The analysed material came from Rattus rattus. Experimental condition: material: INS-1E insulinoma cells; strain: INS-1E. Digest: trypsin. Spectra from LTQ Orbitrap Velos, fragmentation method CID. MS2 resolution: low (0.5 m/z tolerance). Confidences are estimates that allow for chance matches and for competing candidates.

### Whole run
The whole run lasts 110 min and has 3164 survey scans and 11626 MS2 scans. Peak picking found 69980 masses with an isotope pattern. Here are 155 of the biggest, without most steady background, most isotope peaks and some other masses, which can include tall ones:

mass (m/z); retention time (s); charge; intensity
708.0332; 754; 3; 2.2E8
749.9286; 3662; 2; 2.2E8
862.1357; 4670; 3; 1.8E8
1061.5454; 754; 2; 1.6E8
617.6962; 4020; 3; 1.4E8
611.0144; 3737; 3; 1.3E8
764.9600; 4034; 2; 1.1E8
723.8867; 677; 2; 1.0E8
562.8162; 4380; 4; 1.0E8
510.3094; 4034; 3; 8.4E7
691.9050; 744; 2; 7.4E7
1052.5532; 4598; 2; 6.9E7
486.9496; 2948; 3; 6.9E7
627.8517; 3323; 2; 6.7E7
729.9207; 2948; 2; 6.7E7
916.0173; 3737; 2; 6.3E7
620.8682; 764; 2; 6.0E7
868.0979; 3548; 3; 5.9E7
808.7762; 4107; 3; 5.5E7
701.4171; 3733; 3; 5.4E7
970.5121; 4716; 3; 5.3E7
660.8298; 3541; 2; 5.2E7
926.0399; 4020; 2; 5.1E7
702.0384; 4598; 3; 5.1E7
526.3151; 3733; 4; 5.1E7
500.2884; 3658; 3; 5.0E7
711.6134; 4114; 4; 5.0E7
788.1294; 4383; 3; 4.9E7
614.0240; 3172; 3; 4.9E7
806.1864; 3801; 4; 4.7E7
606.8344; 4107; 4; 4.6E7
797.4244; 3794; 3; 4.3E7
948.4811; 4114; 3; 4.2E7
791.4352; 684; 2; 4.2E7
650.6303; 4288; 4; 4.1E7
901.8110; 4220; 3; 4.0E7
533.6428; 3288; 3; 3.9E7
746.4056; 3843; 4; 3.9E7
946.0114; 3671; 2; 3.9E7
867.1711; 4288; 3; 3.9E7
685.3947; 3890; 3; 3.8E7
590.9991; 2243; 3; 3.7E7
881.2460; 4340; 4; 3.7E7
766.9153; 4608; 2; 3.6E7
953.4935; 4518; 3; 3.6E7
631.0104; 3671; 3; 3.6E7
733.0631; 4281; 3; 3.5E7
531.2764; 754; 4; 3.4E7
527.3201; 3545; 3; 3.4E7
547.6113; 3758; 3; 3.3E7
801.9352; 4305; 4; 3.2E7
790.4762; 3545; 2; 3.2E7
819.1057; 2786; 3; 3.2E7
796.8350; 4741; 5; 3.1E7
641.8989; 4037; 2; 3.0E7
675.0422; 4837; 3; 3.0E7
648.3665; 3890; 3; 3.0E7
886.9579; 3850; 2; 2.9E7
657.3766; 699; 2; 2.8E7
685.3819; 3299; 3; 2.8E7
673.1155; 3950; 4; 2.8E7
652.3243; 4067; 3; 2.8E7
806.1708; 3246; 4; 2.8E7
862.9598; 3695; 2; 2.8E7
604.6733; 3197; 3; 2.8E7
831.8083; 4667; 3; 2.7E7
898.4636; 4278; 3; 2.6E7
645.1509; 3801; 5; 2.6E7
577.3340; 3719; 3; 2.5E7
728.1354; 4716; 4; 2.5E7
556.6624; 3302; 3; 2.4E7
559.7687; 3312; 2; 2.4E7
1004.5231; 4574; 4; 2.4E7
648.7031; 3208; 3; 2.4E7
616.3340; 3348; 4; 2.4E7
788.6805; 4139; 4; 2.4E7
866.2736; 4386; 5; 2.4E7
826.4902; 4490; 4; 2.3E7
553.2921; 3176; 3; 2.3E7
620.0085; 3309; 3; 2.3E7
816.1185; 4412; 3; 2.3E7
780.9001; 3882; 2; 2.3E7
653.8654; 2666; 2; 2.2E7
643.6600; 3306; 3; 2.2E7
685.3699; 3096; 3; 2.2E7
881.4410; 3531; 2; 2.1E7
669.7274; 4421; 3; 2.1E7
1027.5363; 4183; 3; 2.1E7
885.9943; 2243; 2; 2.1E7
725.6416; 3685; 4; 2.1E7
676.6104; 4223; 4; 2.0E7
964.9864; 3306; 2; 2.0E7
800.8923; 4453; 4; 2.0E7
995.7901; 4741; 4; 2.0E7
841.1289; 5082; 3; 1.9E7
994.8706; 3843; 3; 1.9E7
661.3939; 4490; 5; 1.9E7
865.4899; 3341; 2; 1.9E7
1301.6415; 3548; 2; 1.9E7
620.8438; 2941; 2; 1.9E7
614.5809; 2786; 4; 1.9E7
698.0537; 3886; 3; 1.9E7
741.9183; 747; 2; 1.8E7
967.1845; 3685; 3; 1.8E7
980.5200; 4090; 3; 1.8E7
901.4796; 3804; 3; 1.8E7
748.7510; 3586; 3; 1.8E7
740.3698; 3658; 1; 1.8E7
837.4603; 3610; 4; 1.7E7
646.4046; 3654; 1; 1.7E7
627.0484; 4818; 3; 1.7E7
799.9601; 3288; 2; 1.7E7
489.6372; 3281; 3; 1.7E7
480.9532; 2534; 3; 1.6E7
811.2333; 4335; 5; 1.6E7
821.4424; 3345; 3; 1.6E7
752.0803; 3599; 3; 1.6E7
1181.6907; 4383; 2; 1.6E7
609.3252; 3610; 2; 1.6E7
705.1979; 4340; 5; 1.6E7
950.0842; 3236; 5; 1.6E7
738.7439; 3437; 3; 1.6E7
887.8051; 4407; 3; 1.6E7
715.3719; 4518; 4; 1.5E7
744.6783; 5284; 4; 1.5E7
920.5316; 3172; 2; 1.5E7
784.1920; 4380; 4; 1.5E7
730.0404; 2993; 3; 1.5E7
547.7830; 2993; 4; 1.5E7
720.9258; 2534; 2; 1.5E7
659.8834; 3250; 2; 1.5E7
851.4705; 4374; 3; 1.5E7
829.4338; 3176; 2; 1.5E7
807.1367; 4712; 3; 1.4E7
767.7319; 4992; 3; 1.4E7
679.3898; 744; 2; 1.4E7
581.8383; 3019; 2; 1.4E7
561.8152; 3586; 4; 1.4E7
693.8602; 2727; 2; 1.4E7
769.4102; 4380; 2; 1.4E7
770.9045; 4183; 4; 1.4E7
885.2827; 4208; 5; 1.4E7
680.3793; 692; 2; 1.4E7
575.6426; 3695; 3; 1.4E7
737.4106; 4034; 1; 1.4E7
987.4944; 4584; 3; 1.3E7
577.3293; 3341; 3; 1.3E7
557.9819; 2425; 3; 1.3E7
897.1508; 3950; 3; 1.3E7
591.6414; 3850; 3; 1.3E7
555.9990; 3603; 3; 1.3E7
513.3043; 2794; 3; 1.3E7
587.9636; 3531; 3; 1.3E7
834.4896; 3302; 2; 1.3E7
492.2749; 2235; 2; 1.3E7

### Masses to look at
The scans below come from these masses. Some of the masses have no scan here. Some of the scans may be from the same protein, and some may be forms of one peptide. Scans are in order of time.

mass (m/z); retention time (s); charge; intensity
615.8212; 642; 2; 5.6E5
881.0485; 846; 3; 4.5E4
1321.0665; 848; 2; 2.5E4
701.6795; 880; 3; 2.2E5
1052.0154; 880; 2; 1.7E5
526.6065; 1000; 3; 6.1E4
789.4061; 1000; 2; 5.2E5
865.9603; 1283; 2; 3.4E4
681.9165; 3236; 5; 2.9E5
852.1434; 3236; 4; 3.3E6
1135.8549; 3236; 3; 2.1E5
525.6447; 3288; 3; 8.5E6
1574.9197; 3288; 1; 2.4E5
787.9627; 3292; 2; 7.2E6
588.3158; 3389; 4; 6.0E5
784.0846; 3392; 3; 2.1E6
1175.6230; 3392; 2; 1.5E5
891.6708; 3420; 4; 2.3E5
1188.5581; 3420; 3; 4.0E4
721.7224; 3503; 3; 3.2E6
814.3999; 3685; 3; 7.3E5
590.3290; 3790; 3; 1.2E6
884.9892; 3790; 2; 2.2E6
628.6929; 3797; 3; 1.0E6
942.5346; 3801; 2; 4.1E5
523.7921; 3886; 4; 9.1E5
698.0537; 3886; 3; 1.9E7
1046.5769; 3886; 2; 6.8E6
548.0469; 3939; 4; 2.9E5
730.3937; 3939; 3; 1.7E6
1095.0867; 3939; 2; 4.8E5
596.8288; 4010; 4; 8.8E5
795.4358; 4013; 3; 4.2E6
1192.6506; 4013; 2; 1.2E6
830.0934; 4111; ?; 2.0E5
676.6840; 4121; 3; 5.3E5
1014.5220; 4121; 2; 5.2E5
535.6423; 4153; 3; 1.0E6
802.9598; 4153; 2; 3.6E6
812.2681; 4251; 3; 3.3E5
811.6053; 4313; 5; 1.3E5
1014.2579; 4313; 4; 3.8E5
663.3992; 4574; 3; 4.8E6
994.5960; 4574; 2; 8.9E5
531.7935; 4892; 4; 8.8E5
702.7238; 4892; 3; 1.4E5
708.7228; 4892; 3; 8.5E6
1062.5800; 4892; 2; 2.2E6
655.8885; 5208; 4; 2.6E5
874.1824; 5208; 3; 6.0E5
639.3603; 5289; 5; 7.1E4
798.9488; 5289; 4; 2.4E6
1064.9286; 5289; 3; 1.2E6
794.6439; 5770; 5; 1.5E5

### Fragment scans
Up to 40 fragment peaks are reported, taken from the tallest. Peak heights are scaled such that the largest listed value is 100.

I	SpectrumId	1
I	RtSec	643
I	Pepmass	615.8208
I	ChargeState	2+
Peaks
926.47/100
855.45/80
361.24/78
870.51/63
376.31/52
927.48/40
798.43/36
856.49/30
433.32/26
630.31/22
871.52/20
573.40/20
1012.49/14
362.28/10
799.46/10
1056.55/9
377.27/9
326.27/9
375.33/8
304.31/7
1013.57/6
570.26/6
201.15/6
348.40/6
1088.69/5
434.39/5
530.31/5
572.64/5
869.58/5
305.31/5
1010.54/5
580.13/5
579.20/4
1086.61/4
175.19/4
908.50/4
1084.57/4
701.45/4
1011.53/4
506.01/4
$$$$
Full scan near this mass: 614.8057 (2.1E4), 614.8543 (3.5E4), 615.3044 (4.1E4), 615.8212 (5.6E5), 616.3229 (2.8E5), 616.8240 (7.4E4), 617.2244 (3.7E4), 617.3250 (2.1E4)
Best match: (+304.21)-AGPAPGDGER, probability 0.99
Fragment matches:
  175.19 y1
  304.31 y2
  348.40 a1
  361.24 y3
  362.28 y3 M+1
  376.31 b1
  377.27 b1 M+1
  433.32 b2
  434.39 b2 M+1
  530.31 b3
  573.40 a4
  630.31 y6
  701.45 y7
  798.43 y8
  799.46 y8 M+1
  855.45 y9
  856.49 y9 M+1
  870.51 b7
  871.52 b7 M+1
  1056.55 b9

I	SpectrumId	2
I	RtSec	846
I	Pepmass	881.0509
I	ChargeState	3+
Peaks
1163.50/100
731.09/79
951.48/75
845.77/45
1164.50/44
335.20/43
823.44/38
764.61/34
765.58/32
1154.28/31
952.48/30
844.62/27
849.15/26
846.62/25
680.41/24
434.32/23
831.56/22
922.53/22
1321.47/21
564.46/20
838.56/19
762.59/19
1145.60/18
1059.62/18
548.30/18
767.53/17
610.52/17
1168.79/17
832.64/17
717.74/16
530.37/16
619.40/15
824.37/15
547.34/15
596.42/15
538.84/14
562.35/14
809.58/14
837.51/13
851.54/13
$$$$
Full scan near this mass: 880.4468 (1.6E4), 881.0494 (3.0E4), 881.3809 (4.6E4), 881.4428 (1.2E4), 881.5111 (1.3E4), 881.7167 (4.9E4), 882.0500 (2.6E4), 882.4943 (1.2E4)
Best match: (+304.21)-ELSQC(+57.02)HC(+57.02)TGTPDGAGSAGTDC(+57.02)R, probability 0.99
Fragment matches:
  335.20 y2
  434.32 b1
  530.37 b6^2 or b2-NH3
  547.34 b2
  610.52 b7^2
  762.59 b4
  823.44 y8
  824.37 y8 M+1
  845.77 b12^2
  851.54 y17-H2O^2
  922.53 b5
  951.48 y10
  952.48 y10 M+1
  1059.62 b6
  1154.28 b20^2
  1163.50 y12
  1164.50 y12 M+1
  1321.47 y14

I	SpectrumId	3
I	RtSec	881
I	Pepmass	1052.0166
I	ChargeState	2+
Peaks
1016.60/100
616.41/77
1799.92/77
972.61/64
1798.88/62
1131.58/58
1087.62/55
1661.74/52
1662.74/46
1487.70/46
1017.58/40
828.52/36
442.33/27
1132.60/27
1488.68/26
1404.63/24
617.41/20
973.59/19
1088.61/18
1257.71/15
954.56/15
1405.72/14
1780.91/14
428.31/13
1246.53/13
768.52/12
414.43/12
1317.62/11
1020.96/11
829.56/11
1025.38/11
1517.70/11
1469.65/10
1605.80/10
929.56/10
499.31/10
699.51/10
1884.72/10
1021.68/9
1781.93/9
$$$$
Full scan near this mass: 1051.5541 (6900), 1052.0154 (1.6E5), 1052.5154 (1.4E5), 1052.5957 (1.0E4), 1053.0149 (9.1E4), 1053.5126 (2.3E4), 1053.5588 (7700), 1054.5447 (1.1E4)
Best match: (+304.21)-HGSLSADDSTPDTSPGVR, probability 0.99
Fragment matches:
  414.43 a1
  428.31 y4
  442.33 b1
  499.31 b2
  616.41 y6
  617.41 y6 M+1
  699.51 b4
  768.52 b5-H2O
  828.52 y8
  929.56 y9
  954.56 b7-H2O
  972.61 b7
  973.59 b7 M+1
  1016.60 y10
  1017.58 y10 M+1
  1087.62 b8
  1088.61 b8 M+1
  1131.58 y11
  1132.60 y11 M+1
  1246.53 y12
  1257.71 b10-H2O
  1317.62 y13
  1404.63 y14
  1405.72 y14 M+1
  1469.65 b12-H2O
  1487.70 b12
  1488.68 b12 M+1
  1517.70 y15
  1661.74 y17
  1662.74 y17 M+1

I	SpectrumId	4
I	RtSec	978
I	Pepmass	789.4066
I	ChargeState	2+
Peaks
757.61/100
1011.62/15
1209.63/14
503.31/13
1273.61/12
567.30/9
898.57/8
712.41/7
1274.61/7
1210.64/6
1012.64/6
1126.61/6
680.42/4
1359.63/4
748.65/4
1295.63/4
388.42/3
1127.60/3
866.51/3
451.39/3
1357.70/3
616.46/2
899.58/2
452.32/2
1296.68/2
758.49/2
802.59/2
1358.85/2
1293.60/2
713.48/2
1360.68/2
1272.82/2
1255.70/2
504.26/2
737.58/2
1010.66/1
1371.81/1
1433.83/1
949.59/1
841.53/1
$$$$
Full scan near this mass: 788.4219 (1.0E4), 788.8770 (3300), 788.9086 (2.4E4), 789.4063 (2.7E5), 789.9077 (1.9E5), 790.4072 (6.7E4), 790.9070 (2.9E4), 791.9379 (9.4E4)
Best match: (+304.21)-M(+15.99)DLGEC(+57.02)TK(+304.21), probability 0.99
Fragment matches:
  451.39 y1
  452.32 b1
  567.30 b2
  680.42 b3
  712.41 y3
  713.48 y3 M+1
  841.53 y4
  866.51 b5
  898.57 y5
  899.58 y5 M+1
  1011.62 y6
  1012.64 y6 M+1
  1126.61 y7
  1127.60 b7

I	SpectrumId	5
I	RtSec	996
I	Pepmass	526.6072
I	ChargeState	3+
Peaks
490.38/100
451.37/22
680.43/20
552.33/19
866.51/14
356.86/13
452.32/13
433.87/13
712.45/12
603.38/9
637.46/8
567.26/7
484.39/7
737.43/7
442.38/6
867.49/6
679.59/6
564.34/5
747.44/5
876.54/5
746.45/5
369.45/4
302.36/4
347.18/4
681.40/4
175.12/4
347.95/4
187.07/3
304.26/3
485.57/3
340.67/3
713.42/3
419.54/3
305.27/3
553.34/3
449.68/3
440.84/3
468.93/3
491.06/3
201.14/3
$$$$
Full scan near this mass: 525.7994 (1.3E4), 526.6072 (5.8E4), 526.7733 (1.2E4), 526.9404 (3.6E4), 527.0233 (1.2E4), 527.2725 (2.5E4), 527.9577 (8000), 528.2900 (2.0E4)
The same neutral mass as scan 4, at another charge and at about the same time. Recurring here: that scan's b2, b3, b5, y1 and y3.
Best match: (+304.21)-M(+15.99)DLGEC(+57.02)TK(+304.21), probability 0.99
Fragment matches:
  356.86 y3^2
  433.87 b5^2
  449.68 y5^2
  451.37 y1
  552.33 y2
  553.34 y2 M+1
  567.26 b2
  680.43 b3
  681.40 b3 M+1
  712.45 y3
  713.42 y3 M+1
  737.43 b4
  866.51 b5
  867.49 b5 M+1

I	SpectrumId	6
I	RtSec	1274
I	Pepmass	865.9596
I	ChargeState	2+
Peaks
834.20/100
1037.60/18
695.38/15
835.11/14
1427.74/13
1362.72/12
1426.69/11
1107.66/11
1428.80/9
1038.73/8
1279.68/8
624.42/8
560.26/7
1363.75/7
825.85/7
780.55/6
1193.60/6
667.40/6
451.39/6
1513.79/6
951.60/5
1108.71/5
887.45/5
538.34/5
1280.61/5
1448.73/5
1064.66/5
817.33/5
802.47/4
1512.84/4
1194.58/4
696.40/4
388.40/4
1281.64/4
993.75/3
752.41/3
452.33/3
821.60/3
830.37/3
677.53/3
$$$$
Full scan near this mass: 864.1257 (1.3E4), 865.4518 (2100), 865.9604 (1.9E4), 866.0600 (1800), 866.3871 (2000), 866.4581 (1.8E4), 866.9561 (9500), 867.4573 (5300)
Best match: (+304.21)-M(+15.99)GDNNVIESK(+304.21), probability 0.99
Fragment matches:
  451.39 y1
  538.34 y2
  624.42 b3
  667.40 y3
  780.55 y4
  834.20 b5-H2O
  835.11 b5-H2O M+1
  951.60 b6
  993.75 y6
  1064.66 b7
  1107.66 y7
  1108.71 y7 M+1
  1193.60 b8
  1194.58 b8 M+1
  1279.68 y9
  1280.61 b9
  1281.64 b9 M+1

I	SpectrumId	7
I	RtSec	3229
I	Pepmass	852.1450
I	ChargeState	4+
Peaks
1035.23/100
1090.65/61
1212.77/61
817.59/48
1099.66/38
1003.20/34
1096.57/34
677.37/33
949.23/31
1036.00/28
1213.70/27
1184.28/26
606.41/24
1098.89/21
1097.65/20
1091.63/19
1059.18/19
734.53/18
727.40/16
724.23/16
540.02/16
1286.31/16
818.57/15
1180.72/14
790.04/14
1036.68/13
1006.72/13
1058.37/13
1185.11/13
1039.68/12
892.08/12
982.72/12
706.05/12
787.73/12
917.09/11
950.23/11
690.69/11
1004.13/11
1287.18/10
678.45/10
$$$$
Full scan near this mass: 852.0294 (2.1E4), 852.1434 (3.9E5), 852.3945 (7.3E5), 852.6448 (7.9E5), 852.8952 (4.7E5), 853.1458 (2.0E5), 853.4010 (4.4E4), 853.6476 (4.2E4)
Best match: (+304.21)-STLAGTFGGLQGDNAHEM(+15.99)ENSEDTYERR, probability 0.99
Fragment matches:
  606.41 b3
  677.37 b4
  678.45 b4 M+1
  724.23 y5
  734.53 b5
  790.04 y20^3
  892.08 y14^2
  949.23 y15^2
  982.72 b7
  1006.72 y16^2
  1035.23 y17^2
  1039.68 b8
  1096.57 b9
  1097.65 b9 M+1
  1098.89 y18^2
  1184.28 y20^2
  1212.77 y21^2
  1286.31 y22^2

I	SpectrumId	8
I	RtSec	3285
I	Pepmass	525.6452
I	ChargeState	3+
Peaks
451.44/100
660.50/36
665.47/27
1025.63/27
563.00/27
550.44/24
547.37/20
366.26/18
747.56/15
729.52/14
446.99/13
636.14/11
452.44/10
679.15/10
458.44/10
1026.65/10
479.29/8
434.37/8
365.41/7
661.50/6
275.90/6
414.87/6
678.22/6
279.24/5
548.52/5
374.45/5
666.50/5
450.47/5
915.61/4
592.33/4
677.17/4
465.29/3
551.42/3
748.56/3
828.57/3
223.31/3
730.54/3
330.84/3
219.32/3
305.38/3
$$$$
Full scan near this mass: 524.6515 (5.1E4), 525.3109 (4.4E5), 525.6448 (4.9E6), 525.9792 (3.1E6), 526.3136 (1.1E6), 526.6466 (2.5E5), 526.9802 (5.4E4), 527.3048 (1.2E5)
Best match: (+304.21)-EIISYDVK(+304.21), probability 0.99
Fragment matches:
  275.90 y2^2
  365.41 b4-H2O^2
  374.45 b4^2
  414.87 y4^2
  446.99 b5-H2O^2
  451.44 y1
  452.44 y1 M+1
  458.44 y5^2
  547.37 b2
  548.52 b2 M+1
  550.44 y2
  551.42 y2 M+1
  660.50 b3
  661.50 b3 M+1
  665.47 y3
  666.50 y3 M+1
  729.52 b4-H2O
  730.54 b4-H2O M+1
  747.56 b4
  748.56 b4 M+1
  828.57 y4
  915.61 y5
  1025.63 b6
  1026.65 b6 M+1

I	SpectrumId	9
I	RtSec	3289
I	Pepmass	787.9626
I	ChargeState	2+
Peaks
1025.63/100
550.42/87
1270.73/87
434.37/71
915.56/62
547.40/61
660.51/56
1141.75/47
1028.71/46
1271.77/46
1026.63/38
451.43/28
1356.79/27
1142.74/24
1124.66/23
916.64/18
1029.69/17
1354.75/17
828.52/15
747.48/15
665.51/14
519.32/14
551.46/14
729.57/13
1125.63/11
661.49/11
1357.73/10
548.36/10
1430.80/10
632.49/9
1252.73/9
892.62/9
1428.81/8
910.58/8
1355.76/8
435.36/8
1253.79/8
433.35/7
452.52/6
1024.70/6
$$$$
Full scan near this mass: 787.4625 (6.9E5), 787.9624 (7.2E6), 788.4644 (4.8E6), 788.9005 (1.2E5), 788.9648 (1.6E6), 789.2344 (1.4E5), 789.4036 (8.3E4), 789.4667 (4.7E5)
Same neutral mass as scan 8, at another charge and at about the same time. The peaks in common include that scan's b3, b4, b6, y1, y2, y3, y4 and y5.
Best match: (+304.21)-EIISYDVK(+304.21), probability 0.99
Fragment matches:
  433.35 y1-H2O
  434.37 b1
  435.36 b1 M+1
  451.43 y1
  452.52 y1 M+1
  519.32 a2
  547.40 b2
  548.36 b2 M+1
  550.42 y2
  551.46 y2 M+1
  632.49 a3
  660.51 b3
  661.49 b3 M+1
  665.51 y3
  729.57 b4-H2O
  747.48 b4
  828.52 y4
  892.62 b5-H2O
  910.58 b5
  915.56 y5
  916.64 y5 M+1
  1025.63 b6
  1026.63 b6 M+1
  1028.71 y6
  1029.69 y6 M+1
  1124.66 b7
  1125.63 b7 M+1
  1141.75 y7
  1142.74 y7 M+1

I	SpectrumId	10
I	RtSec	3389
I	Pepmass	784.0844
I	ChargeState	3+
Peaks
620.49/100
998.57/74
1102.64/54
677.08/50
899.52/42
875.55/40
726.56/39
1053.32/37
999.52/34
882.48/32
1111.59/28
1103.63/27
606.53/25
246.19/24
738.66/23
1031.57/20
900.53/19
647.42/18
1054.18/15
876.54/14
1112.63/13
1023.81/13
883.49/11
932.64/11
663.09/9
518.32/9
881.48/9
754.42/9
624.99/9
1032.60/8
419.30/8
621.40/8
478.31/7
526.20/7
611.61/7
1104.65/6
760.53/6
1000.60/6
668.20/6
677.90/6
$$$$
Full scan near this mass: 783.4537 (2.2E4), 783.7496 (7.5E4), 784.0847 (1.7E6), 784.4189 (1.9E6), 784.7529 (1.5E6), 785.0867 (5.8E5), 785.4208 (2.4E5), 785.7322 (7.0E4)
Best match: (+304.21)-NVELN(+0.98)GVAHLVQPNQADAR, probability 0.98
Fragment matches:
  246.19 y2
  419.30 b1
  518.32 b2
  620.49 b9^2
  624.99 y11^2
  647.42 b3
  677.08 b10^2
  726.56 b11^2
  738.66 y14^2
  754.42 y7-NH3
  760.53 b4
  875.55 b5
  876.54 b5 M+1
  881.48 y8-H2O
  882.48 y8-NH3
  883.49 y8-NH3 M+1
  899.52 y8
  900.53 y8 M+1
  932.64 b6
  998.57 y9
  999.52 y9 M+1
  1031.57 b7
  1032.60 b7 M+1
  1053.32 b17^2
  1102.64 b8
  1103.63 b8 M+1
  1111.59 y10
  1112.63 y10 M+1

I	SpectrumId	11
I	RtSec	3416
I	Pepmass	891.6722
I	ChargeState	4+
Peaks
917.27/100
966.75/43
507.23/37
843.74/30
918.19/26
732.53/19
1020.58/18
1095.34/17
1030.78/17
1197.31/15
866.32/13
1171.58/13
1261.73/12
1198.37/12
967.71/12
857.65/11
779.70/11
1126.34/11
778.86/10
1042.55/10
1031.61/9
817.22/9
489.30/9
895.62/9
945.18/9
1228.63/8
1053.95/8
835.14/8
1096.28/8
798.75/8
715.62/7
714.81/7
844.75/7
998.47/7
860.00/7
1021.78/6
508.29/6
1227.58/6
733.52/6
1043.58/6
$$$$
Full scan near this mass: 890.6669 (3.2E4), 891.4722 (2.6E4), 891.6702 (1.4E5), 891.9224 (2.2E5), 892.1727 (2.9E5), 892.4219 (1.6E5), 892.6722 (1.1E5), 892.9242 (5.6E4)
Best match: (+304.21)-TTPQYM(+15.99)EGM(+15.99)EQVFEQC(+57.02)QQFEEK(+304.21)R, probability 0.99
Fragment matches:
  489.30 b2-H2O
  507.23 b2
  508.29 b2 M+1
  714.81 y8^2
  732.53 b4
  733.52 b4 M+1
  778.86 y9^2
  779.70 y15^3
  798.75 y16^3
  817.22 b11^2
  843.74 y10^2
  857.65 b12-H2O^2
  866.32 b12^2
  895.62 b5
  917.27 y11^2
  945.18 y19^3
  966.75 y12^2
  1030.78 y13^2
  1042.55 b6
  1043.58 b6 M+1
  1095.34 y14^2
  1171.58 b7
  1197.31 y16^2
  1228.63 b8
  1261.73 y17^2

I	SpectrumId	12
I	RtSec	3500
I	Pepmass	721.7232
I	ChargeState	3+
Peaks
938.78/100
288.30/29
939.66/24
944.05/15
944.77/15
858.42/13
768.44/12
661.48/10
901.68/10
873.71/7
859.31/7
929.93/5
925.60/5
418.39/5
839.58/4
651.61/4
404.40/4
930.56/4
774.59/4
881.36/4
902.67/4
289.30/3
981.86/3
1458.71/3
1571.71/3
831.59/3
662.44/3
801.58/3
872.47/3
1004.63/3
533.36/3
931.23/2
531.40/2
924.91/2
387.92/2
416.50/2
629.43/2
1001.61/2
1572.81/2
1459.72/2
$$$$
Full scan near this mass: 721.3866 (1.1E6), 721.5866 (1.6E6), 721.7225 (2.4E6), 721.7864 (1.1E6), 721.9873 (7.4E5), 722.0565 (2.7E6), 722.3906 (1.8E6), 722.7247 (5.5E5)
Best match: (+304.21)-ILVC(+57.02)APSNSAADLVC(+57.02)LR, probability 0.50; (+304.21)-LLQSEESSSRLPEDIR, probability 0.15; none of these, probability 0.35
Fragment matches under the best match:
  288.30 y2
  418.39 b1
  531.40 b2
  858.42 b14^2
  873.71 y16^2
  938.78 b15^2
  1004.63 y9

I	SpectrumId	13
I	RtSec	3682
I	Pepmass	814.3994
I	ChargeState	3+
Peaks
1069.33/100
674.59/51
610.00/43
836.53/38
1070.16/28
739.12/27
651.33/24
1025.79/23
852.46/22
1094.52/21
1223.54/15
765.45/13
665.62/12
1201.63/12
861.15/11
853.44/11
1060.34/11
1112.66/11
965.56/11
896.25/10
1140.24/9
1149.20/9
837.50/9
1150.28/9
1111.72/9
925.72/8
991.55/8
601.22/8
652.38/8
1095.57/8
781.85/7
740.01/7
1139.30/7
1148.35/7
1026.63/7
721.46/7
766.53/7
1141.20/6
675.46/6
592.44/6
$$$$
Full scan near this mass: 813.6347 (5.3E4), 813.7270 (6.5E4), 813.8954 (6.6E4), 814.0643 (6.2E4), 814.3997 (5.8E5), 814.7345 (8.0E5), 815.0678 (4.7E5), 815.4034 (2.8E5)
Best match: (+304.21)-SSLEDEEEPIRSPW(+31.99)FGAR, probability 0.85; none of these, probability 0.15
Fragment matches:
  592.44 b3
  610.00 y10^2
  651.33 y5-NH3
  652.38 y5-NH3 M+1
  665.62 y11-H2O^2
  674.59 y11^2
  721.46 b4
  739.12 y12^2
  765.45 y6
  766.53 y6 M+1
  836.53 b5
  837.50 b5 M+1
  852.46 y7
  853.44 y7 M+1
  861.15 y14^2
  925.72 y15^2
  965.56 b6
  991.55 y8-NH3
  1025.79 y17^2
  1094.52 b7
  1095.57 b7 M+1
  1201.63 y10-NH3
  1223.54 b8

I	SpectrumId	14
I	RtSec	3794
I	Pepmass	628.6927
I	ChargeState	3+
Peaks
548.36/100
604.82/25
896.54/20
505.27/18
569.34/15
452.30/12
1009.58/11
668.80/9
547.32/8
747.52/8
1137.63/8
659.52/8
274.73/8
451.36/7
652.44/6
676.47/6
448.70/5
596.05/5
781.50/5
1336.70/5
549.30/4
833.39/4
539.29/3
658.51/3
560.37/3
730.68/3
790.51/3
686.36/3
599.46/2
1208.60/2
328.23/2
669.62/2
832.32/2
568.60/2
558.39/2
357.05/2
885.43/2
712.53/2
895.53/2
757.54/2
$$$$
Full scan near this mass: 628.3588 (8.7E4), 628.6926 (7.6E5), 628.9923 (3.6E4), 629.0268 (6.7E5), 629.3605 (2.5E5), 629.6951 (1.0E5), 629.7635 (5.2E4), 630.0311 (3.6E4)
Best match: (+304.21)-FSIEDLQAQPK(+304.21), probability 0.99
Fragment matches:
  274.73 y2^2
  448.70 b5^2
  451.36 y1
  452.30 b1
  505.27 b6^2
  539.29 b2
  548.36 y2
  549.30 y2 M+1
  560.37 b7-H2O^2
  569.34 b7^2
  596.05 b8-H2O^2
  604.82 b8^2
  652.44 b3
  658.51 y3-H2O
  659.52 y3-NH3
  668.80 b9^2
  676.47 y3
  747.52 y4
  781.50 b4
  896.54 b5
  1009.58 b6
  1137.63 b7
  1208.60 b8
  1336.70 b9

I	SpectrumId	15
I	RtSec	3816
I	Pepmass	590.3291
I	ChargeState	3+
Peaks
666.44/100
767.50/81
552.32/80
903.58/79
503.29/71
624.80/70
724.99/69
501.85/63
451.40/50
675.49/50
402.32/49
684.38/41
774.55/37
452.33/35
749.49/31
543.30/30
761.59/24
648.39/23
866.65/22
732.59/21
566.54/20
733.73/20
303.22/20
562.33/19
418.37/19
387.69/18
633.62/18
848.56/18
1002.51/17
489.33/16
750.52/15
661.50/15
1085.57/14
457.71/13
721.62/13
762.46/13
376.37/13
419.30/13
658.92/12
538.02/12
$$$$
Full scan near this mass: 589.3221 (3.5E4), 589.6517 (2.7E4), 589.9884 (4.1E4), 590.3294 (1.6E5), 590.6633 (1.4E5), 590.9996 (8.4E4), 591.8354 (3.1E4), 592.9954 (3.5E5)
Best match: (+304.21)-ALADVEVTYTVQR, probability 0.99
Fragment matches:
  303.22 y2
  376.37 b1
  402.32 y3
  489.33 b2 or y8-H2O^2
  501.85 b7^2
  503.29 y4
  552.32 b8^2
  648.39 y5-H2O
  666.44 y5
  675.49 b4
  684.38 b10^2
  724.99 b11-H2O^2
  767.50 y6
  774.55 b5
  848.56 y7-H2O
  866.65 y7
  903.58 b6
  1002.51 b7

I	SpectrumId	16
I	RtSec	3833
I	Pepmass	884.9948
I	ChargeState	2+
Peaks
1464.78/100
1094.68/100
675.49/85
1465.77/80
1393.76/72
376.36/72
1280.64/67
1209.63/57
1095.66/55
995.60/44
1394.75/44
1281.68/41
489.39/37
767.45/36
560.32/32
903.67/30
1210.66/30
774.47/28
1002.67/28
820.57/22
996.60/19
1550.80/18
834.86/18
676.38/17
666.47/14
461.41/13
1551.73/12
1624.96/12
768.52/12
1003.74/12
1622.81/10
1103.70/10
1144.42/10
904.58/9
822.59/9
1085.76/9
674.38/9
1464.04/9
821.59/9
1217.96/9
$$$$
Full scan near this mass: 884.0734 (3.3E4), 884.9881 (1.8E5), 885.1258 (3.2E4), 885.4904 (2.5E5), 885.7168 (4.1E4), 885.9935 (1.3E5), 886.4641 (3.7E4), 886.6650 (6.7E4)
The same neutral mass as scan 15, at another charge and at about the same time. Shared peaks include scan 15's b1, b4, b5, b6, b7, y5 and y6.
Best match: (+304.21)-ALADVEVTYTVQR, probability 0.90
Fragment matches:
  376.36 b1
  461.41 a2
  489.39 b2
  560.32 b3
  666.47 y5
  675.49 b4
  676.38 b4 M+1
  767.45 y6
  768.52 y6 M+1
  774.47 b5
  903.67 b6
  904.58 b6 M+1
  995.60 y8
  996.60 y8 M+1
  1002.67 b7
  1003.74 b7 M+1
  1085.76 b8-H2O
  1094.68 y9
  1095.66 y9 M+1
  1103.70 b8
  1209.63 y10
  1210.66 y10 M+1
  1280.64 y11
  1281.68 y11 M+1
  1393.76 y12
  1394.75 y12 M+1

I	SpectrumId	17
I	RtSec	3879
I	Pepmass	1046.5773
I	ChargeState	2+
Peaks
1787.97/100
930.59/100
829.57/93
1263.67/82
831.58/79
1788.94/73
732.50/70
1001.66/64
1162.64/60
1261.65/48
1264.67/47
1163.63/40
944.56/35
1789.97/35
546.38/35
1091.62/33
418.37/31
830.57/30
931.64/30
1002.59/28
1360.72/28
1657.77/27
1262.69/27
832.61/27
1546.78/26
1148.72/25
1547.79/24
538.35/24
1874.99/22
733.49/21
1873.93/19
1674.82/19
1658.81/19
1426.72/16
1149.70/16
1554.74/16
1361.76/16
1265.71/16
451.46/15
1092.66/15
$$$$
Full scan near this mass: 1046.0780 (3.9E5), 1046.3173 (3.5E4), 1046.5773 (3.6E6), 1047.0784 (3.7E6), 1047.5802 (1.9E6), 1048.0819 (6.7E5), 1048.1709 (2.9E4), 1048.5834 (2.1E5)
Best match: (+304.21)-LQGEVVAFDYQSK(+304.21), probability 0.99
Fragment matches:
  418.37 b1
  451.46 y1
  538.35 y2
  546.38 b2
  732.50 b4
  733.49 b4 M+1
  829.57 y4
  830.57 y4 M+1
  831.58 b5
  832.61 b5 M+1
  930.59 b6
  931.64 b6 M+1
  944.56 y5
  1001.66 b7
  1002.59 b7 M+1
  1091.62 y6
  1092.66 y6 M+1
  1148.72 b8
  1149.70 b8 M+1
  1162.64 y7
  1163.63 y7 M+1
  1261.65 y8
  1262.69 y8 M+1
  1263.67 b9
  1264.67 b9 M+1
  1360.72 y9
  1361.76 y9 M+1
  1426.72 b10
  1546.78 y11
  1547.79 y11 M+1
  1554.74 b11
  1674.82 y12

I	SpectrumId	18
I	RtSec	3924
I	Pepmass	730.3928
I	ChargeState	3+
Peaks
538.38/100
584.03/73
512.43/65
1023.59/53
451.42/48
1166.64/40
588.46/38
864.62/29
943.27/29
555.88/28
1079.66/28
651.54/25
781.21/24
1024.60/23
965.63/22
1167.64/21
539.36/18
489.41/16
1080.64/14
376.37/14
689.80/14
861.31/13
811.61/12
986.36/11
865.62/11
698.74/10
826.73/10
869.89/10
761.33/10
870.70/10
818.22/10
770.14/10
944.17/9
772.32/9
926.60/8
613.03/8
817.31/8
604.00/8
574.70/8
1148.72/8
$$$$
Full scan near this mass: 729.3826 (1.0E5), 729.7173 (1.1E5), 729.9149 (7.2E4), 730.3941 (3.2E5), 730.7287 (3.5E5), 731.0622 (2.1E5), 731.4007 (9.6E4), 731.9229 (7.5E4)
Best match: (+304.21)-ALVEFTNSPDC(+57.02)LSK(+304.21), probability 0.99
Fragment matches:
  376.37 b1
  451.42 y1
  489.41 b2
  512.43 y6^2
  538.38 y2
  539.36 y2 M+1
  555.88 y7^2
  584.03 b8^2
  588.46 b3
  604.00 y8-H2O^2
  613.03 y8^2
  651.54 y3
  689.80 b10^2
  770.14 b11^2
  811.61 y4
  826.73 b12^2
  864.62 b5
  865.62 b5 M+1
  869.89 b13^2
  926.60 y5
  965.63 b6
  1023.59 y6
  1024.60 y6 M+1
  1079.66 b7
  1080.64 b7 M+1
  1148.72 b8-H2O
  1166.64 b8
  1167.64 b8 M+1

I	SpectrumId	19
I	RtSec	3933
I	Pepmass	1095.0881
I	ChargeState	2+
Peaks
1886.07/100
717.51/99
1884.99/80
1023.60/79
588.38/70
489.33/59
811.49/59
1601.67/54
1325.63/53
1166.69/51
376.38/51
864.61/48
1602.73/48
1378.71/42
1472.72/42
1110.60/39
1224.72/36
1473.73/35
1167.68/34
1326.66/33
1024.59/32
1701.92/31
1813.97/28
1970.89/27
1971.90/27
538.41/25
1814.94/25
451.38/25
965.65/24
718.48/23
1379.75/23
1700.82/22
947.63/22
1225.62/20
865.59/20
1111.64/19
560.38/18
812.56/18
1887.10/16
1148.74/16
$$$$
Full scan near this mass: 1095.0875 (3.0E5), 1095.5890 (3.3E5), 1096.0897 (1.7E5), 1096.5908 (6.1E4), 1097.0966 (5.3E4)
The same neutral mass as scan 18, at another charge and at about the same time. The peaks in common include that scan's b3, b5, b6, b8, y1, y2, y4 and y6.
Best match: (+304.21)-ALVEFTNSPDC(+57.02)LSK(+304.21), probability 0.99
Fragment matches:
  376.38 b1
  451.38 y1
  489.33 b2
  538.41 y2
  560.38 a3
  588.38 b3
  717.51 b4
  718.48 b4 M+1
  811.49 y4
  812.56 y4 M+1
  864.61 b5
  865.59 b5 M+1
  947.63 b6-H2O
  965.65 b6
  1023.60 y6
  1024.59 y6 M+1
  1110.60 y7
  1111.64 y7 M+1
  1148.74 b8-H2O
  1166.69 b8
  1167.68 b8 M+1
  1224.72 y8
  1225.62 y8 M+1
  1325.63 y9
  1326.66 y9 M+1
  1378.71 b10
  1379.75 b10 M+1
  1472.72 y10
  1473.73 y10 M+1
  1601.67 y11
  1602.73 y11 M+1
  1700.82 y12
  1813.97 y13
  1814.94 y13 M+1

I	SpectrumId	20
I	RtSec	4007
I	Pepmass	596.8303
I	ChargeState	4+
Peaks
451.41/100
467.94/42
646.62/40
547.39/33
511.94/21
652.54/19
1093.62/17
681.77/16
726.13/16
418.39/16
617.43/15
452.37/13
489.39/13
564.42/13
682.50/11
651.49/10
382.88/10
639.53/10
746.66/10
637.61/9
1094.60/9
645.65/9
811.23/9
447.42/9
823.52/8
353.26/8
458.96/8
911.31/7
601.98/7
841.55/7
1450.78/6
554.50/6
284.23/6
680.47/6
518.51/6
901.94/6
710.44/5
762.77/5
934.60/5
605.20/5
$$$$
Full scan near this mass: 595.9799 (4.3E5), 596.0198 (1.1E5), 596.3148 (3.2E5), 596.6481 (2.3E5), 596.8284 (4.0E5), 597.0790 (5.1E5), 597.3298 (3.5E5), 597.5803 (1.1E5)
Best match: (+304.21)-LAQM(+15.99)EEAPLFPGESIK(+304.21), probability 0.99
Fragment matches:
  382.88 b4^2
  418.39 b1
  447.42 b5^2
  451.41 y1
  452.37 y1 M+1
  467.94 y6^2
  489.39 b2
  511.94 b6^2
  547.39 y2-NH3 or b7^2
  564.42 y2
  617.43 b3
  637.61 y9-H2O^2
  646.62 y9^2
  651.49 y3
  652.54 b9^2
  681.77 y10^2
  726.13 b10^2
  746.66 y11^2
  811.23 y12^2
  901.94 b14-H2O^2
  911.31 b14^2
  934.60 y6
  1093.62 b7
  1094.60 b7 M+1
  1450.78 b10

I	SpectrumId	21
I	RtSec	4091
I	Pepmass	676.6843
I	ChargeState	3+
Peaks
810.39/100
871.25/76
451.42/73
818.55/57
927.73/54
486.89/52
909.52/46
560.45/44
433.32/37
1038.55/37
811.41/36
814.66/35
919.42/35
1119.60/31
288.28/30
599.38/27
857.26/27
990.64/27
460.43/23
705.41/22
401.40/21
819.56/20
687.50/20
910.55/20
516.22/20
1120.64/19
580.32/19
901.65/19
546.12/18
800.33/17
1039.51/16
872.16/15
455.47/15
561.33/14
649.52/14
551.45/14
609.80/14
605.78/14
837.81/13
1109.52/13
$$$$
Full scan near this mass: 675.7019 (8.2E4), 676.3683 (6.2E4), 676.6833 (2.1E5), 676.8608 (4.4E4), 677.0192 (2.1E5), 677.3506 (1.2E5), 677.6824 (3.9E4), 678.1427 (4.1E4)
Best match: (+304.21)-QQGSITAEVM(+15.99)M(+15.99)DILR, probability 0.99
Fragment matches:
  288.28 y2
  401.40 y3
  433.32 b1
  455.47 y7^2
  460.43 b6^2
  486.89 b7-H2O^2
  516.22 y4
  551.45 b8-H2O^2
  560.45 b8^2
  605.78 y10^2
  609.80 b9^2
  687.50 b4-H2O
  705.41 b4
  810.39 y6
  811.41 y6 M+1
  814.66 b12^2
  818.55 b5
  819.56 b5 M+1
  871.25 b13^2
  901.65 b6-H2O
  909.52 y7
  910.55 y7 M+1
  919.42 b6
  927.73 b14^2
  990.64 b7
  1038.55 y8
  1039.51 y8 M+1
  1109.52 y9
  1119.60 b8
  1120.64 b8 M+1

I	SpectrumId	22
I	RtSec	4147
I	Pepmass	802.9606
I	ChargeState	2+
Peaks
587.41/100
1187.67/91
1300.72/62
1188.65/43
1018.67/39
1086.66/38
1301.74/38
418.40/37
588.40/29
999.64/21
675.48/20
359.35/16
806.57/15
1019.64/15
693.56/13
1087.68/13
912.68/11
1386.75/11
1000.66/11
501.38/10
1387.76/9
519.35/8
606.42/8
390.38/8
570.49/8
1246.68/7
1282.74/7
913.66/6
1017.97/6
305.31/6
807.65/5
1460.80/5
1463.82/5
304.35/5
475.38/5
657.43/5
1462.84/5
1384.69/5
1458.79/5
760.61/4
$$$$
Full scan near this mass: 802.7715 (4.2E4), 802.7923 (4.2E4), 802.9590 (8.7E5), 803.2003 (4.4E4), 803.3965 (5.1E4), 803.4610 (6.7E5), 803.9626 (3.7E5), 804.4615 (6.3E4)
Best match: (+304.21)-LTSSLPDVEALR, probability 0.99
Fragment matches:
  359.35 y3
  390.38 a1
  418.40 b1
  501.38 b2-H2O
  519.35 b2
  570.49 y5-NH3
  587.41 y5
  606.42 b3
  675.48 b4-H2O
  693.56 b4
  806.57 b5
  807.65 b5 M+1
  912.68 y8
  913.66 y8 M+1
  999.64 y9
  1018.67 b7
  1019.64 b7 M+1
  1086.66 y10
  1087.68 y10 M+1
  1187.67 y11
  1188.65 y11 M+1
  1246.68 b9

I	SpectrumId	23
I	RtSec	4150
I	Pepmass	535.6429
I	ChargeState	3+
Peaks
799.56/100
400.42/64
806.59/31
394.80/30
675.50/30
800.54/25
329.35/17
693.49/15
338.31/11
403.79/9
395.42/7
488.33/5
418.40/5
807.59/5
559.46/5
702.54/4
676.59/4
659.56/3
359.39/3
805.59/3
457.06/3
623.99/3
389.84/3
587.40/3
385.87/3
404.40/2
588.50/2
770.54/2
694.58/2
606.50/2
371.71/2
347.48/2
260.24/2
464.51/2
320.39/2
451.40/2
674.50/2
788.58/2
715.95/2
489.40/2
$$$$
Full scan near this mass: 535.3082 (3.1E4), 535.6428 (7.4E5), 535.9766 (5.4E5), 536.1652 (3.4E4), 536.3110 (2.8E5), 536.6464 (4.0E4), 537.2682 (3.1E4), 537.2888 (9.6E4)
Same neutral mass as scan 22, in a different charge state and at about the same time. The peaks in common include scan 22's b1, b3, b4, b5, y3 and y5.
Best match: (+304.21)-LTSSLPDVEALR, probability 0.99
Fragment matches:
  359.39 y3
  400.42 y7^2
  403.79 b5^2
  418.40 b1
  457.06 y8^2
  488.33 y4
  489.40 y4 M+1
  559.46 b8^2
  587.40 y5
  606.50 b3
  623.99 b9^2
  659.56 b10^2
  675.50 b4-H2O
  676.59 b4-H2O M+1
  693.49 b4
  694.58 b4 M+1
  702.54 y6
  799.56 y7
  800.54 y7 M+1
  806.59 b5
  807.59 b5 M+1

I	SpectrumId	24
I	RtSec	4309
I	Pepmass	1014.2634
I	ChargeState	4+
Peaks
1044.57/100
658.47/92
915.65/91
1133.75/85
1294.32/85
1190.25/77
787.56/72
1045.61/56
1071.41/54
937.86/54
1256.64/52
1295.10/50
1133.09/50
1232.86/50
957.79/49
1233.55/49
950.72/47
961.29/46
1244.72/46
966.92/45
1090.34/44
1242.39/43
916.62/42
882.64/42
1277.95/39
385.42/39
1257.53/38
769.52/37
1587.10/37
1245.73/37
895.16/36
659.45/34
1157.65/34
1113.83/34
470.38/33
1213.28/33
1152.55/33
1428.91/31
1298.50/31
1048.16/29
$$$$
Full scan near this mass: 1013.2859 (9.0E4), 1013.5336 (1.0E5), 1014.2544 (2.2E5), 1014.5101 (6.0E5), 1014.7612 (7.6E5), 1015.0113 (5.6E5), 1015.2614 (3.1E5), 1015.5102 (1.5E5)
Best match: (+304.21)-GHQAALGLM(+15.99)DEQEQAQLRQEQQSLEQEGLEALR, probability 0.99
Fragment matches:
  385.42 b5^2
  470.38 b7^2 or y4-H2O
  658.47 y6
  659.45 y6 M+1
  769.52 b5
  787.56 y7
  882.64 b6
  895.16 b21^3
  915.65 y8
  916.62 y8 M+1
  937.86 b22^3
  950.72 b15^2
  957.79 y16^2
  1044.57 y9
  1045.61 y9 M+1
  1071.41 b17^2
  1113.83 y19^2
  1133.09 b27^3
  1157.65 y10
  1213.28 b19^2
  1232.86 b30^3
  1242.39 y21^2
  1244.72 y11
  1245.73 y11 M+1
  1256.64 b31^3
  1277.95 b20^2
  1294.32 b32^3
  1587.10 y27^2

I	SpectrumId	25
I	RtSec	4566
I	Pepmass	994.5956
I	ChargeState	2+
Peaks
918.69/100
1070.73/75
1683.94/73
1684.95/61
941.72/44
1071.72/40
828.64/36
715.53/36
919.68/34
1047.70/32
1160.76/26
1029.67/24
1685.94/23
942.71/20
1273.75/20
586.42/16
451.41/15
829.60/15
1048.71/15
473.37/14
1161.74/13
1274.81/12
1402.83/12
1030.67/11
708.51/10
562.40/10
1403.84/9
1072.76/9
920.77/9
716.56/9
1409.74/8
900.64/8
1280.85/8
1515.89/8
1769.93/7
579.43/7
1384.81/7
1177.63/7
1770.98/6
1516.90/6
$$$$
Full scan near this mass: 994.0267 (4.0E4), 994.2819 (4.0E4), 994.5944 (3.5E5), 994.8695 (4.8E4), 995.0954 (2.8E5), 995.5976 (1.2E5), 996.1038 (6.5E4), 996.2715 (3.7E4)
Best match: (+304.21)-PALELLEPIEQK(+304.21), probability 0.99
Fragment matches:
  451.41 y1
  473.37 b2
  562.40 y2-NH3
  579.43 y2
  586.42 b3
  708.51 y3
  715.53 b4
  716.56 b4 M+1
  828.64 b5
  829.60 b5 M+1
  900.64 y5-H2O
  918.69 y5
  919.68 y5 M+1
  941.72 b6
  942.71 b6 M+1
  1029.67 y6-H2O
  1047.70 y6
  1048.71 y6 M+1
  1070.73 b7
  1071.72 b7 M+1
  1160.76 y7
  1161.74 y7 M+1
  1273.75 y8
  1274.81 y8 M+1
  1280.85 b9
  1384.81 y9-H2O
  1402.83 y9
  1403.84 y9 M+1
  1409.74 b10
  1515.89 y10
  1516.90 y10 M+1

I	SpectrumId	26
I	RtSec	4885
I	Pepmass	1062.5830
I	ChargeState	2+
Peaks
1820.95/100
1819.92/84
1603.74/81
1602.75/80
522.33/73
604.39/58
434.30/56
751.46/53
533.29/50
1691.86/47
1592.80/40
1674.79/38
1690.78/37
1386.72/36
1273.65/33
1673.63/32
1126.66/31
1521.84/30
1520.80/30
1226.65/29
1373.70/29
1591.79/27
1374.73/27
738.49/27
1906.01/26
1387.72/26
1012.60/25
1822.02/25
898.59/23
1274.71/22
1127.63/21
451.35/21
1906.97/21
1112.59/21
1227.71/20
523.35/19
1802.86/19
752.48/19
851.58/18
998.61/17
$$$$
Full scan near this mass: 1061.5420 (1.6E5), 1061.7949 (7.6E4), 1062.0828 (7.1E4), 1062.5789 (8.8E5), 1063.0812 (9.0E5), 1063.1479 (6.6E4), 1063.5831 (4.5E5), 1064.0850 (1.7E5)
Best match: (+304.21)-EVAFFNNFLTDAK(+304.21), probability 0.99
Fragment matches:
  434.30 b1
  451.35 y1
  522.33 y2
  523.35 y2 M+1
  533.29 b2
  604.39 b3
  738.49 y4
  751.46 b4
  752.48 b4 M+1
  851.58 y5
  898.59 b5
  998.61 y6
  1012.60 b6
  1112.59 y7
  1126.66 b7
  1127.63 b7 M+1
  1226.65 y8
  1227.71 y8 M+1
  1273.65 b8
  1274.71 b8 M+1
  1373.70 y9
  1374.73 y9 M+1
  1386.72 b9
  1387.72 b9 M+1
  1520.80 y10
  1521.84 y10 M+1
  1591.79 y11
  1602.75 b11
  1603.74 b11 M+1
  1690.78 y12
  1691.86 y12 M+1

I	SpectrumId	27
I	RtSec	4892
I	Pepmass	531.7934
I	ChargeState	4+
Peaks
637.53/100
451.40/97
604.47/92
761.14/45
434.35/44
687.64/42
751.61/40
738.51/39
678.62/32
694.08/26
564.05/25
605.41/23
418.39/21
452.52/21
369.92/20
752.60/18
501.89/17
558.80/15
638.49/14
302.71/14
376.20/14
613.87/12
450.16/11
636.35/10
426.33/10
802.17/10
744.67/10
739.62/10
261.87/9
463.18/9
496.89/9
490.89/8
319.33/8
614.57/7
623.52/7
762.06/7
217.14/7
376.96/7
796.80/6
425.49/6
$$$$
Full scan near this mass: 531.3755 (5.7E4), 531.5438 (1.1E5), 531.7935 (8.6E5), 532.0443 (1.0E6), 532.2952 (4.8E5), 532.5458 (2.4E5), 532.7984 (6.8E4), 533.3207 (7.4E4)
Same neutral mass as scan 26, at another charge and at about the same time. Shared peaks include scan 26's b1, b3, b4, y1 and y4.
Best match: (+304.21)-EVAFFNNFLTDAK(+304.21), probability 0.99
Fragment matches:
  261.87 y2^2
  319.33 y3^2
  369.92 y4^2
  426.33 y5^2
  434.35 b1
  451.40 y1
  452.52 y1 M+1
  490.89 y6-H2O^2
  564.05 b7^2
  604.47 b3
  605.41 b3 M+1
  613.87 y8^2
  637.53 y3 or b8^2
  678.62 y9-H2O^2
  687.64 y9^2
  694.08 b9^2
  738.51 y4
  739.62 y4 M+1
  744.67 b10^2
  751.61 b4
  752.60 b4 M+1
  761.14 y10^2
  796.80 y11^2
  802.17 b11^2

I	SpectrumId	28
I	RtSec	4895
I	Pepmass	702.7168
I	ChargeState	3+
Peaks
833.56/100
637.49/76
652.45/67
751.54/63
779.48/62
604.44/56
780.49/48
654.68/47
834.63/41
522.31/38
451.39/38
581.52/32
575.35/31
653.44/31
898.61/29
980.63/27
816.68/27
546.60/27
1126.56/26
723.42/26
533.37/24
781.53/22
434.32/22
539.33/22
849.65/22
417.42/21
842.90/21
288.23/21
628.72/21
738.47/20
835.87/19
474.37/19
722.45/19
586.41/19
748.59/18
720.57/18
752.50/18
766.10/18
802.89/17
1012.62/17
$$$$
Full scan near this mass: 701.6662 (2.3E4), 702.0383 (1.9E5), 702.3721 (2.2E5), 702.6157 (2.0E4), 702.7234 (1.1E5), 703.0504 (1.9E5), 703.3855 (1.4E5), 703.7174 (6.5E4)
Compared with scan 27, this peptide measures about 18.02 Da lighter. The peaks in common include scan 27's b1, b3, b4 and y1. Moved by the same mass, divided by the ion's charge: that scan's y4 to 720.57, y5^2 to 417.42.
Best match: (+304.21)-EVAFFNNFLT(-18.01)DAK(+304.21), probability 0.60; (+304.21)-EVAFFNNFLTD(-18.01)AK(+304.21), probability 0.20; none of these, probability 0.20
Fragment matches under the best match:
  417.42 y5^2
  434.32 b1
  451.39 y1
  522.31 y2
  533.37 b2
  586.41 b3-H2O
  604.44 b3
  637.49 y3
  720.57 y4
  751.54 b4
  752.50 b4 M+1
  833.56 y5
  834.63 y5 M+1
  898.61 b5
  980.63 y6
  1012.62 b6
  1126.56 b7

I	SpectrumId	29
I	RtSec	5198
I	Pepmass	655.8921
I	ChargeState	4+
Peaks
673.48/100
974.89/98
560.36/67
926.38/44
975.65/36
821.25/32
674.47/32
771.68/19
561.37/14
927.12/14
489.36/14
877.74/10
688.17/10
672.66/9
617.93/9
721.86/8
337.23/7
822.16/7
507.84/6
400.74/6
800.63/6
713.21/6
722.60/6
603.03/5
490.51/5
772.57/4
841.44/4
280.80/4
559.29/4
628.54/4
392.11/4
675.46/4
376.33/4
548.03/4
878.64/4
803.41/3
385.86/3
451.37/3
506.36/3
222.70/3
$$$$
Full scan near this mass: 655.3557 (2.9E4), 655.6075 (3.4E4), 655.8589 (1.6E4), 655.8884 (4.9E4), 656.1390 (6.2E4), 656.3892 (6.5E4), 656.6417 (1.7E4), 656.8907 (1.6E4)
Best match: (+304.21)-ALALPPIVVEGIEVDQLDLRR, probability 0.90
Fragment matches:
  222.70 y3^2
  376.33 b1
  400.74 y6^2
  489.36 b2
  490.51 b2 M+1
  507.84 y8^2
  559.29 y4
  560.36 b3
  561.37 b3 M+1
  617.93 y16^3
  673.48 b4
  674.47 b4 M+1
  721.86 y12^2
  771.68 y13^2
  800.63 y6
  821.25 y14^2
  877.74 y15^2
  926.38 y16^2
  974.89 y17^2 or b16^2

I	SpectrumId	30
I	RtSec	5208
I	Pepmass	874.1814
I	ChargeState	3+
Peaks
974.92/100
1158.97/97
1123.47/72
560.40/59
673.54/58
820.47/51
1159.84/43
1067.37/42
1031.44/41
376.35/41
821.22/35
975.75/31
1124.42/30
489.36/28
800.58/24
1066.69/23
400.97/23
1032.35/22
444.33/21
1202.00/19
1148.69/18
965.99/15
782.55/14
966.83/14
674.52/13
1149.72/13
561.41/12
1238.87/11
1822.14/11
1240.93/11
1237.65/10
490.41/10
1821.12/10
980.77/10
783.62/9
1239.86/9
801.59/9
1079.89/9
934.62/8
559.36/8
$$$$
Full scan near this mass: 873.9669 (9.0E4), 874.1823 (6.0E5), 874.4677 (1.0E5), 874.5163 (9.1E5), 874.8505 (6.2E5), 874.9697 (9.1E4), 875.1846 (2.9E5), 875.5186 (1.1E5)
The same neutral mass as scan 29, in a different charge state and at about the same time. Shared peaks include that scan's b1, b2, b3, b4, y4, y6 and y6^2.
Best match: (+304.21)-ALALPPIVVEGIEVDQLDLRR, probability 0.90
Fragment matches:
  376.35 b1
  400.97 y6^2
  444.33 y3
  489.36 b2
  490.41 b2 M+1
  559.36 y4
  560.40 b3
  561.41 b3 M+1
  673.54 b4
  674.52 b4 M+1
  782.55 y6-H2O
  783.62 y6-H2O M+1
  800.58 y6
  801.59 y6 M+1
  820.47 y14^2
  974.92 y17^2 or b16^2
  980.77 b7
  1031.44 y18^2 or b17^2
  1066.69 y19^2
  1079.89 b8
  1123.47 y20^2
  1821.12 b15
  1822.14 b15 M+1

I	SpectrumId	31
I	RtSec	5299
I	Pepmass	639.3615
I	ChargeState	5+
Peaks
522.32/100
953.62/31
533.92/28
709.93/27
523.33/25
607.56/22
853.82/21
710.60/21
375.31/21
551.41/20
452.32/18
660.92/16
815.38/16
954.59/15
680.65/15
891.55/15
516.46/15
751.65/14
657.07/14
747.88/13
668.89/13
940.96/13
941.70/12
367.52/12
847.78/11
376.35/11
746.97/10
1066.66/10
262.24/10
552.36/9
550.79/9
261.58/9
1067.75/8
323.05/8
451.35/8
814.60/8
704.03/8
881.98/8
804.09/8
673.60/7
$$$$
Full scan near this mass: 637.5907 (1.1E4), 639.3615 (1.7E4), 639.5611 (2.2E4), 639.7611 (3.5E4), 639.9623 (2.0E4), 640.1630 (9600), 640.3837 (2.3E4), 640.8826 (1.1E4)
Best match: (+304.21)-FVSISDLFVPK(+304.21)DLGTDSQIFISR, probability 0.99
Fragment matches:
  262.24 y2
  375.31 y3
  452.32 b1
  522.32 y4
  523.33 y4 M+1
  533.92 y9^2 or b7^2
  551.41 b2
  552.36 b2 M+1
  607.56 b8^2
  657.07 b9^2
  660.92 y15^3
  751.65 b4
  881.98 y21^3
  940.96 y14^2
  953.62 b6
  954.59 b6 M+1
  1066.66 y9 or b7

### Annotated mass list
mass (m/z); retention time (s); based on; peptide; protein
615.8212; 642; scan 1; (+304.21)-AGPAPGDGER; Srrt
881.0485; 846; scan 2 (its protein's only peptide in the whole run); (+304.21)-ELSQC(+57.02)HC(+57.02)TGTPDGAGSAGTDC(+57.02)R; Tut4 (rests on one peptide)
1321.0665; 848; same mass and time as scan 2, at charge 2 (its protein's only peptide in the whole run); (+304.21)-ELSQC(+57.02)HC(+57.02)TGTPDGAGSAGTDC(+57.02)R; Tut4 (rests on one peptide)
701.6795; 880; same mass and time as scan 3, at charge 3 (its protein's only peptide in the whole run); (+304.21)-HGSLSADDSTPDTSPGVR; C2cd4c (rests on one peptide)
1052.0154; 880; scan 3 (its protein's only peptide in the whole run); (+304.21)-HGSLSADDSTPDTSPGVR; C2cd4c (rests on one peptide)
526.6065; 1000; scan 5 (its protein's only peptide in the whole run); (+304.21)-M(+15.99)DLGEC(+57.02)TK(+304.21); Luc7l1 (rests on one peptide)
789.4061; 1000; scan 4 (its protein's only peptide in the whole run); (+304.21)-M(+15.99)DLGEC(+57.02)TK(+304.21); Luc7l1 (rests on one peptide)
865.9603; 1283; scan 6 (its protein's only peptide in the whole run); (+304.21)-M(+15.99)GDNNVIESK(+304.21); Dctn6 (rests on one peptide)
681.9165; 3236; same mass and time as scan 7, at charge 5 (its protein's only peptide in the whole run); (+304.21)-STLAGTFGGLQGDNAHEM(+15.99)ENSEDTYERR; Rem2 (rests on one peptide)
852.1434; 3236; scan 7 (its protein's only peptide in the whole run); (+304.21)-STLAGTFGGLQGDNAHEM(+15.99)ENSEDTYERR; Rem2 (rests on one peptide)
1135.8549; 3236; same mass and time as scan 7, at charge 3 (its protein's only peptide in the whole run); (+304.21)-STLAGTFGGLQGDNAHEM(+15.99)ENSEDTYERR; Rem2 (rests on one peptide)
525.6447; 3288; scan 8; (+304.21)-EIISYDVK(+304.21); Cmas
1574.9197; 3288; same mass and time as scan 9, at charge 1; (+304.21)-EIISYDVK(+304.21); Cmas
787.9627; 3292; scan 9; (+304.21)-EIISYDVK(+304.21); Cmas
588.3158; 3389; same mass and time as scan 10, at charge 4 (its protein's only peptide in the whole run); (+304.21)-NVELN(+0.98)GVAHLVQPNQADAR; Trmt1 (rests on one peptide)
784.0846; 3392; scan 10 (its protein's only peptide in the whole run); (+304.21)-NVELN(+0.98)GVAHLVQPNQADAR; Trmt1 (rests on one peptide)
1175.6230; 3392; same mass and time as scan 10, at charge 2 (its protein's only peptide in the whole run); (+304.21)-NVELN(+0.98)GVAHLVQPNQADAR; Trmt1 (rests on one peptide)
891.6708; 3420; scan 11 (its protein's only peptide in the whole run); (+304.21)-TTPQYM(+15.99)EGM(+15.99)EQVFEQC(+57.02)QQFEEK(+304.21)R; Pacsin1 (rests on one peptide)
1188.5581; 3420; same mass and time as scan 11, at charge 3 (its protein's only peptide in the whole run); (+304.21)-TTPQYM(+15.99)EGM(+15.99)EQVFEQC(+57.02)QQFEEK(+304.21)R; Pacsin1 (rests on one peptide)
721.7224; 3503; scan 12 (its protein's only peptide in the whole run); (+304.21)-ILVC(+57.02)APSNSAADLVC(+57.02)LR (uncertain); Mov10l1, if the peptide is right (rests on one peptide)
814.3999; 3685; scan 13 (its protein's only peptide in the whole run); (+304.21)-SSLEDEEEPIRSPW(+31.99)FGAR; Gprasp1 (rests on one peptide)
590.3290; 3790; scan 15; (+304.21)-ALADVEVTYTVQR; Thop1
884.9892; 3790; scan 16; (+304.21)-ALADVEVTYTVQR; Thop1
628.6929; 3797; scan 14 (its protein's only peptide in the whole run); (+304.21)-FSIEDLQAQPK(+304.21); Thyn1 (rests on one peptide)
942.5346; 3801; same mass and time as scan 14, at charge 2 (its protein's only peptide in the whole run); (+304.21)-FSIEDLQAQPK(+304.21); Thyn1 (rests on one peptide)
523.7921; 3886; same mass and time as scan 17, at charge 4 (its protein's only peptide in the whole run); (+304.21)-LQGEVVAFDYQSK(+304.21); Lsm12 (rests on one peptide)
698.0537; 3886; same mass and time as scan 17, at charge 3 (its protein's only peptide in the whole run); (+304.21)-LQGEVVAFDYQSK(+304.21); Lsm12 (rests on one peptide)
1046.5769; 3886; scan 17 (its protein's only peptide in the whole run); (+304.21)-LQGEVVAFDYQSK(+304.21); Lsm12 (rests on one peptide)
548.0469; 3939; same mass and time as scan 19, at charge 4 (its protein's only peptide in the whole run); (+304.21)-ALVEFTNSPDC(+57.02)LSK(+304.21); Xpo7 (rests on one peptide)
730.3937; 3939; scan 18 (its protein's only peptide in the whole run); (+304.21)-ALVEFTNSPDC(+57.02)LSK(+304.21); Xpo7 (rests on one peptide)
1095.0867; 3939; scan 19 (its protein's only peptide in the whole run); (+304.21)-ALVEFTNSPDC(+57.02)LSK(+304.21); Xpo7 (rests on one peptide)
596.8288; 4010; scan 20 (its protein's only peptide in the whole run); (+304.21)-LAQM(+15.99)EEAPLFPGESIK(+304.21); Mtmr1 (rests on one peptide)
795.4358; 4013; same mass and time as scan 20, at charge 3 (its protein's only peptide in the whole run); (+304.21)-LAQM(+15.99)EEAPLFPGESIK(+304.21); Mtmr1 (rests on one peptide)
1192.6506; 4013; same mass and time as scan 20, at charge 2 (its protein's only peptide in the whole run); (+304.21)-LAQM(+15.99)EEAPLFPGESIK(+304.21); Mtmr1 (rests on one peptide)
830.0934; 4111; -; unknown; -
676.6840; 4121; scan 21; (+304.21)-QQGSITAEVM(+15.99)M(+15.99)DILR; Scrn2
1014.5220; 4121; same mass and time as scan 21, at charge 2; (+304.21)-QQGSITAEVM(+15.99)M(+15.99)DILR; Scrn2
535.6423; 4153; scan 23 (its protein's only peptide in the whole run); (+304.21)-LTSSLPDVEALR; Herc4 (rests on one peptide)
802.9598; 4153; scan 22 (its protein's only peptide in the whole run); (+304.21)-LTSSLPDVEALR; Herc4 (rests on one peptide)
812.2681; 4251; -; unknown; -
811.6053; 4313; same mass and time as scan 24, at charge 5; (+304.21)-GHQAALGLM(+15.99)DEQEQAQLRQEQQSLEQEGLEALR; Scrn2
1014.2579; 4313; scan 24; (+304.21)-GHQAALGLM(+15.99)DEQEQAQLRQEQQSLEQEGLEALR; Scrn2
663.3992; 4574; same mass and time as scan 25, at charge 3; (+304.21)-PALELLEPIEQK(+304.21); Gdi2
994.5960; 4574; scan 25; (+304.21)-PALELLEPIEQK(+304.21); Gdi2
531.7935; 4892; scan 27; (+304.21)-EVAFFNNFLTDAK(+304.21); Srrt
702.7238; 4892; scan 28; (+304.21)-EVAFFNNFLT(-18.01)DAK(+304.21) (uncertain); Srrt, if the peptide is right
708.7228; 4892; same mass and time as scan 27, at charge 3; (+304.21)-EVAFFNNFLTDAK(+304.21); Srrt
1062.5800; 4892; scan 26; (+304.21)-EVAFFNNFLTDAK(+304.21); Srrt
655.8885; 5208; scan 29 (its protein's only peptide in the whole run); (+304.21)-ALALPPIVVEGIEVDQLDLRR; Gtf3c3 (rests on one peptide)
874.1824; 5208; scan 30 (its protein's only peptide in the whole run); (+304.21)-ALALPPIVVEGIEVDQLDLRR; Gtf3c3 (rests on one peptide)
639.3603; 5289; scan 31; (+304.21)-FVSISDLFVPK(+304.21)DLGTDSQIFISR; Gdi2
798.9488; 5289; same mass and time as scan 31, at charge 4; (+304.21)-FVSISDLFVPK(+304.21)DLGTDSQIFISR; Gdi2
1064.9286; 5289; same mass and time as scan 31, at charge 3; (+304.21)-FVSISDLFVPK(+304.21)DLGTDSQIFISR; Gdi2
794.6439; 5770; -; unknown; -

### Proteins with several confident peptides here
- Scans 1, 26 and 27: 2 peptides of Arsenite-resistance protein 2 (Srrt, A0A8I6AM26, Rattus norvegicus). These scans cover residues 291-300 and 745-757 of its 874 residues. Scan 28 may belong here too.
- Scans 21 and 24: 2 peptides of Secernin-2 (Scrn2, Q6AYR8, Rattus norvegicus). These scans cover residues 256-270 and 361-393 of its 423 residues.
- Scans 25 and 31: 2 peptides of Rab GDP dissociation inhibitor beta (Gdi2, P50399, Rattus norvegicus). These scans cover residues 368-402 of its 445 residues.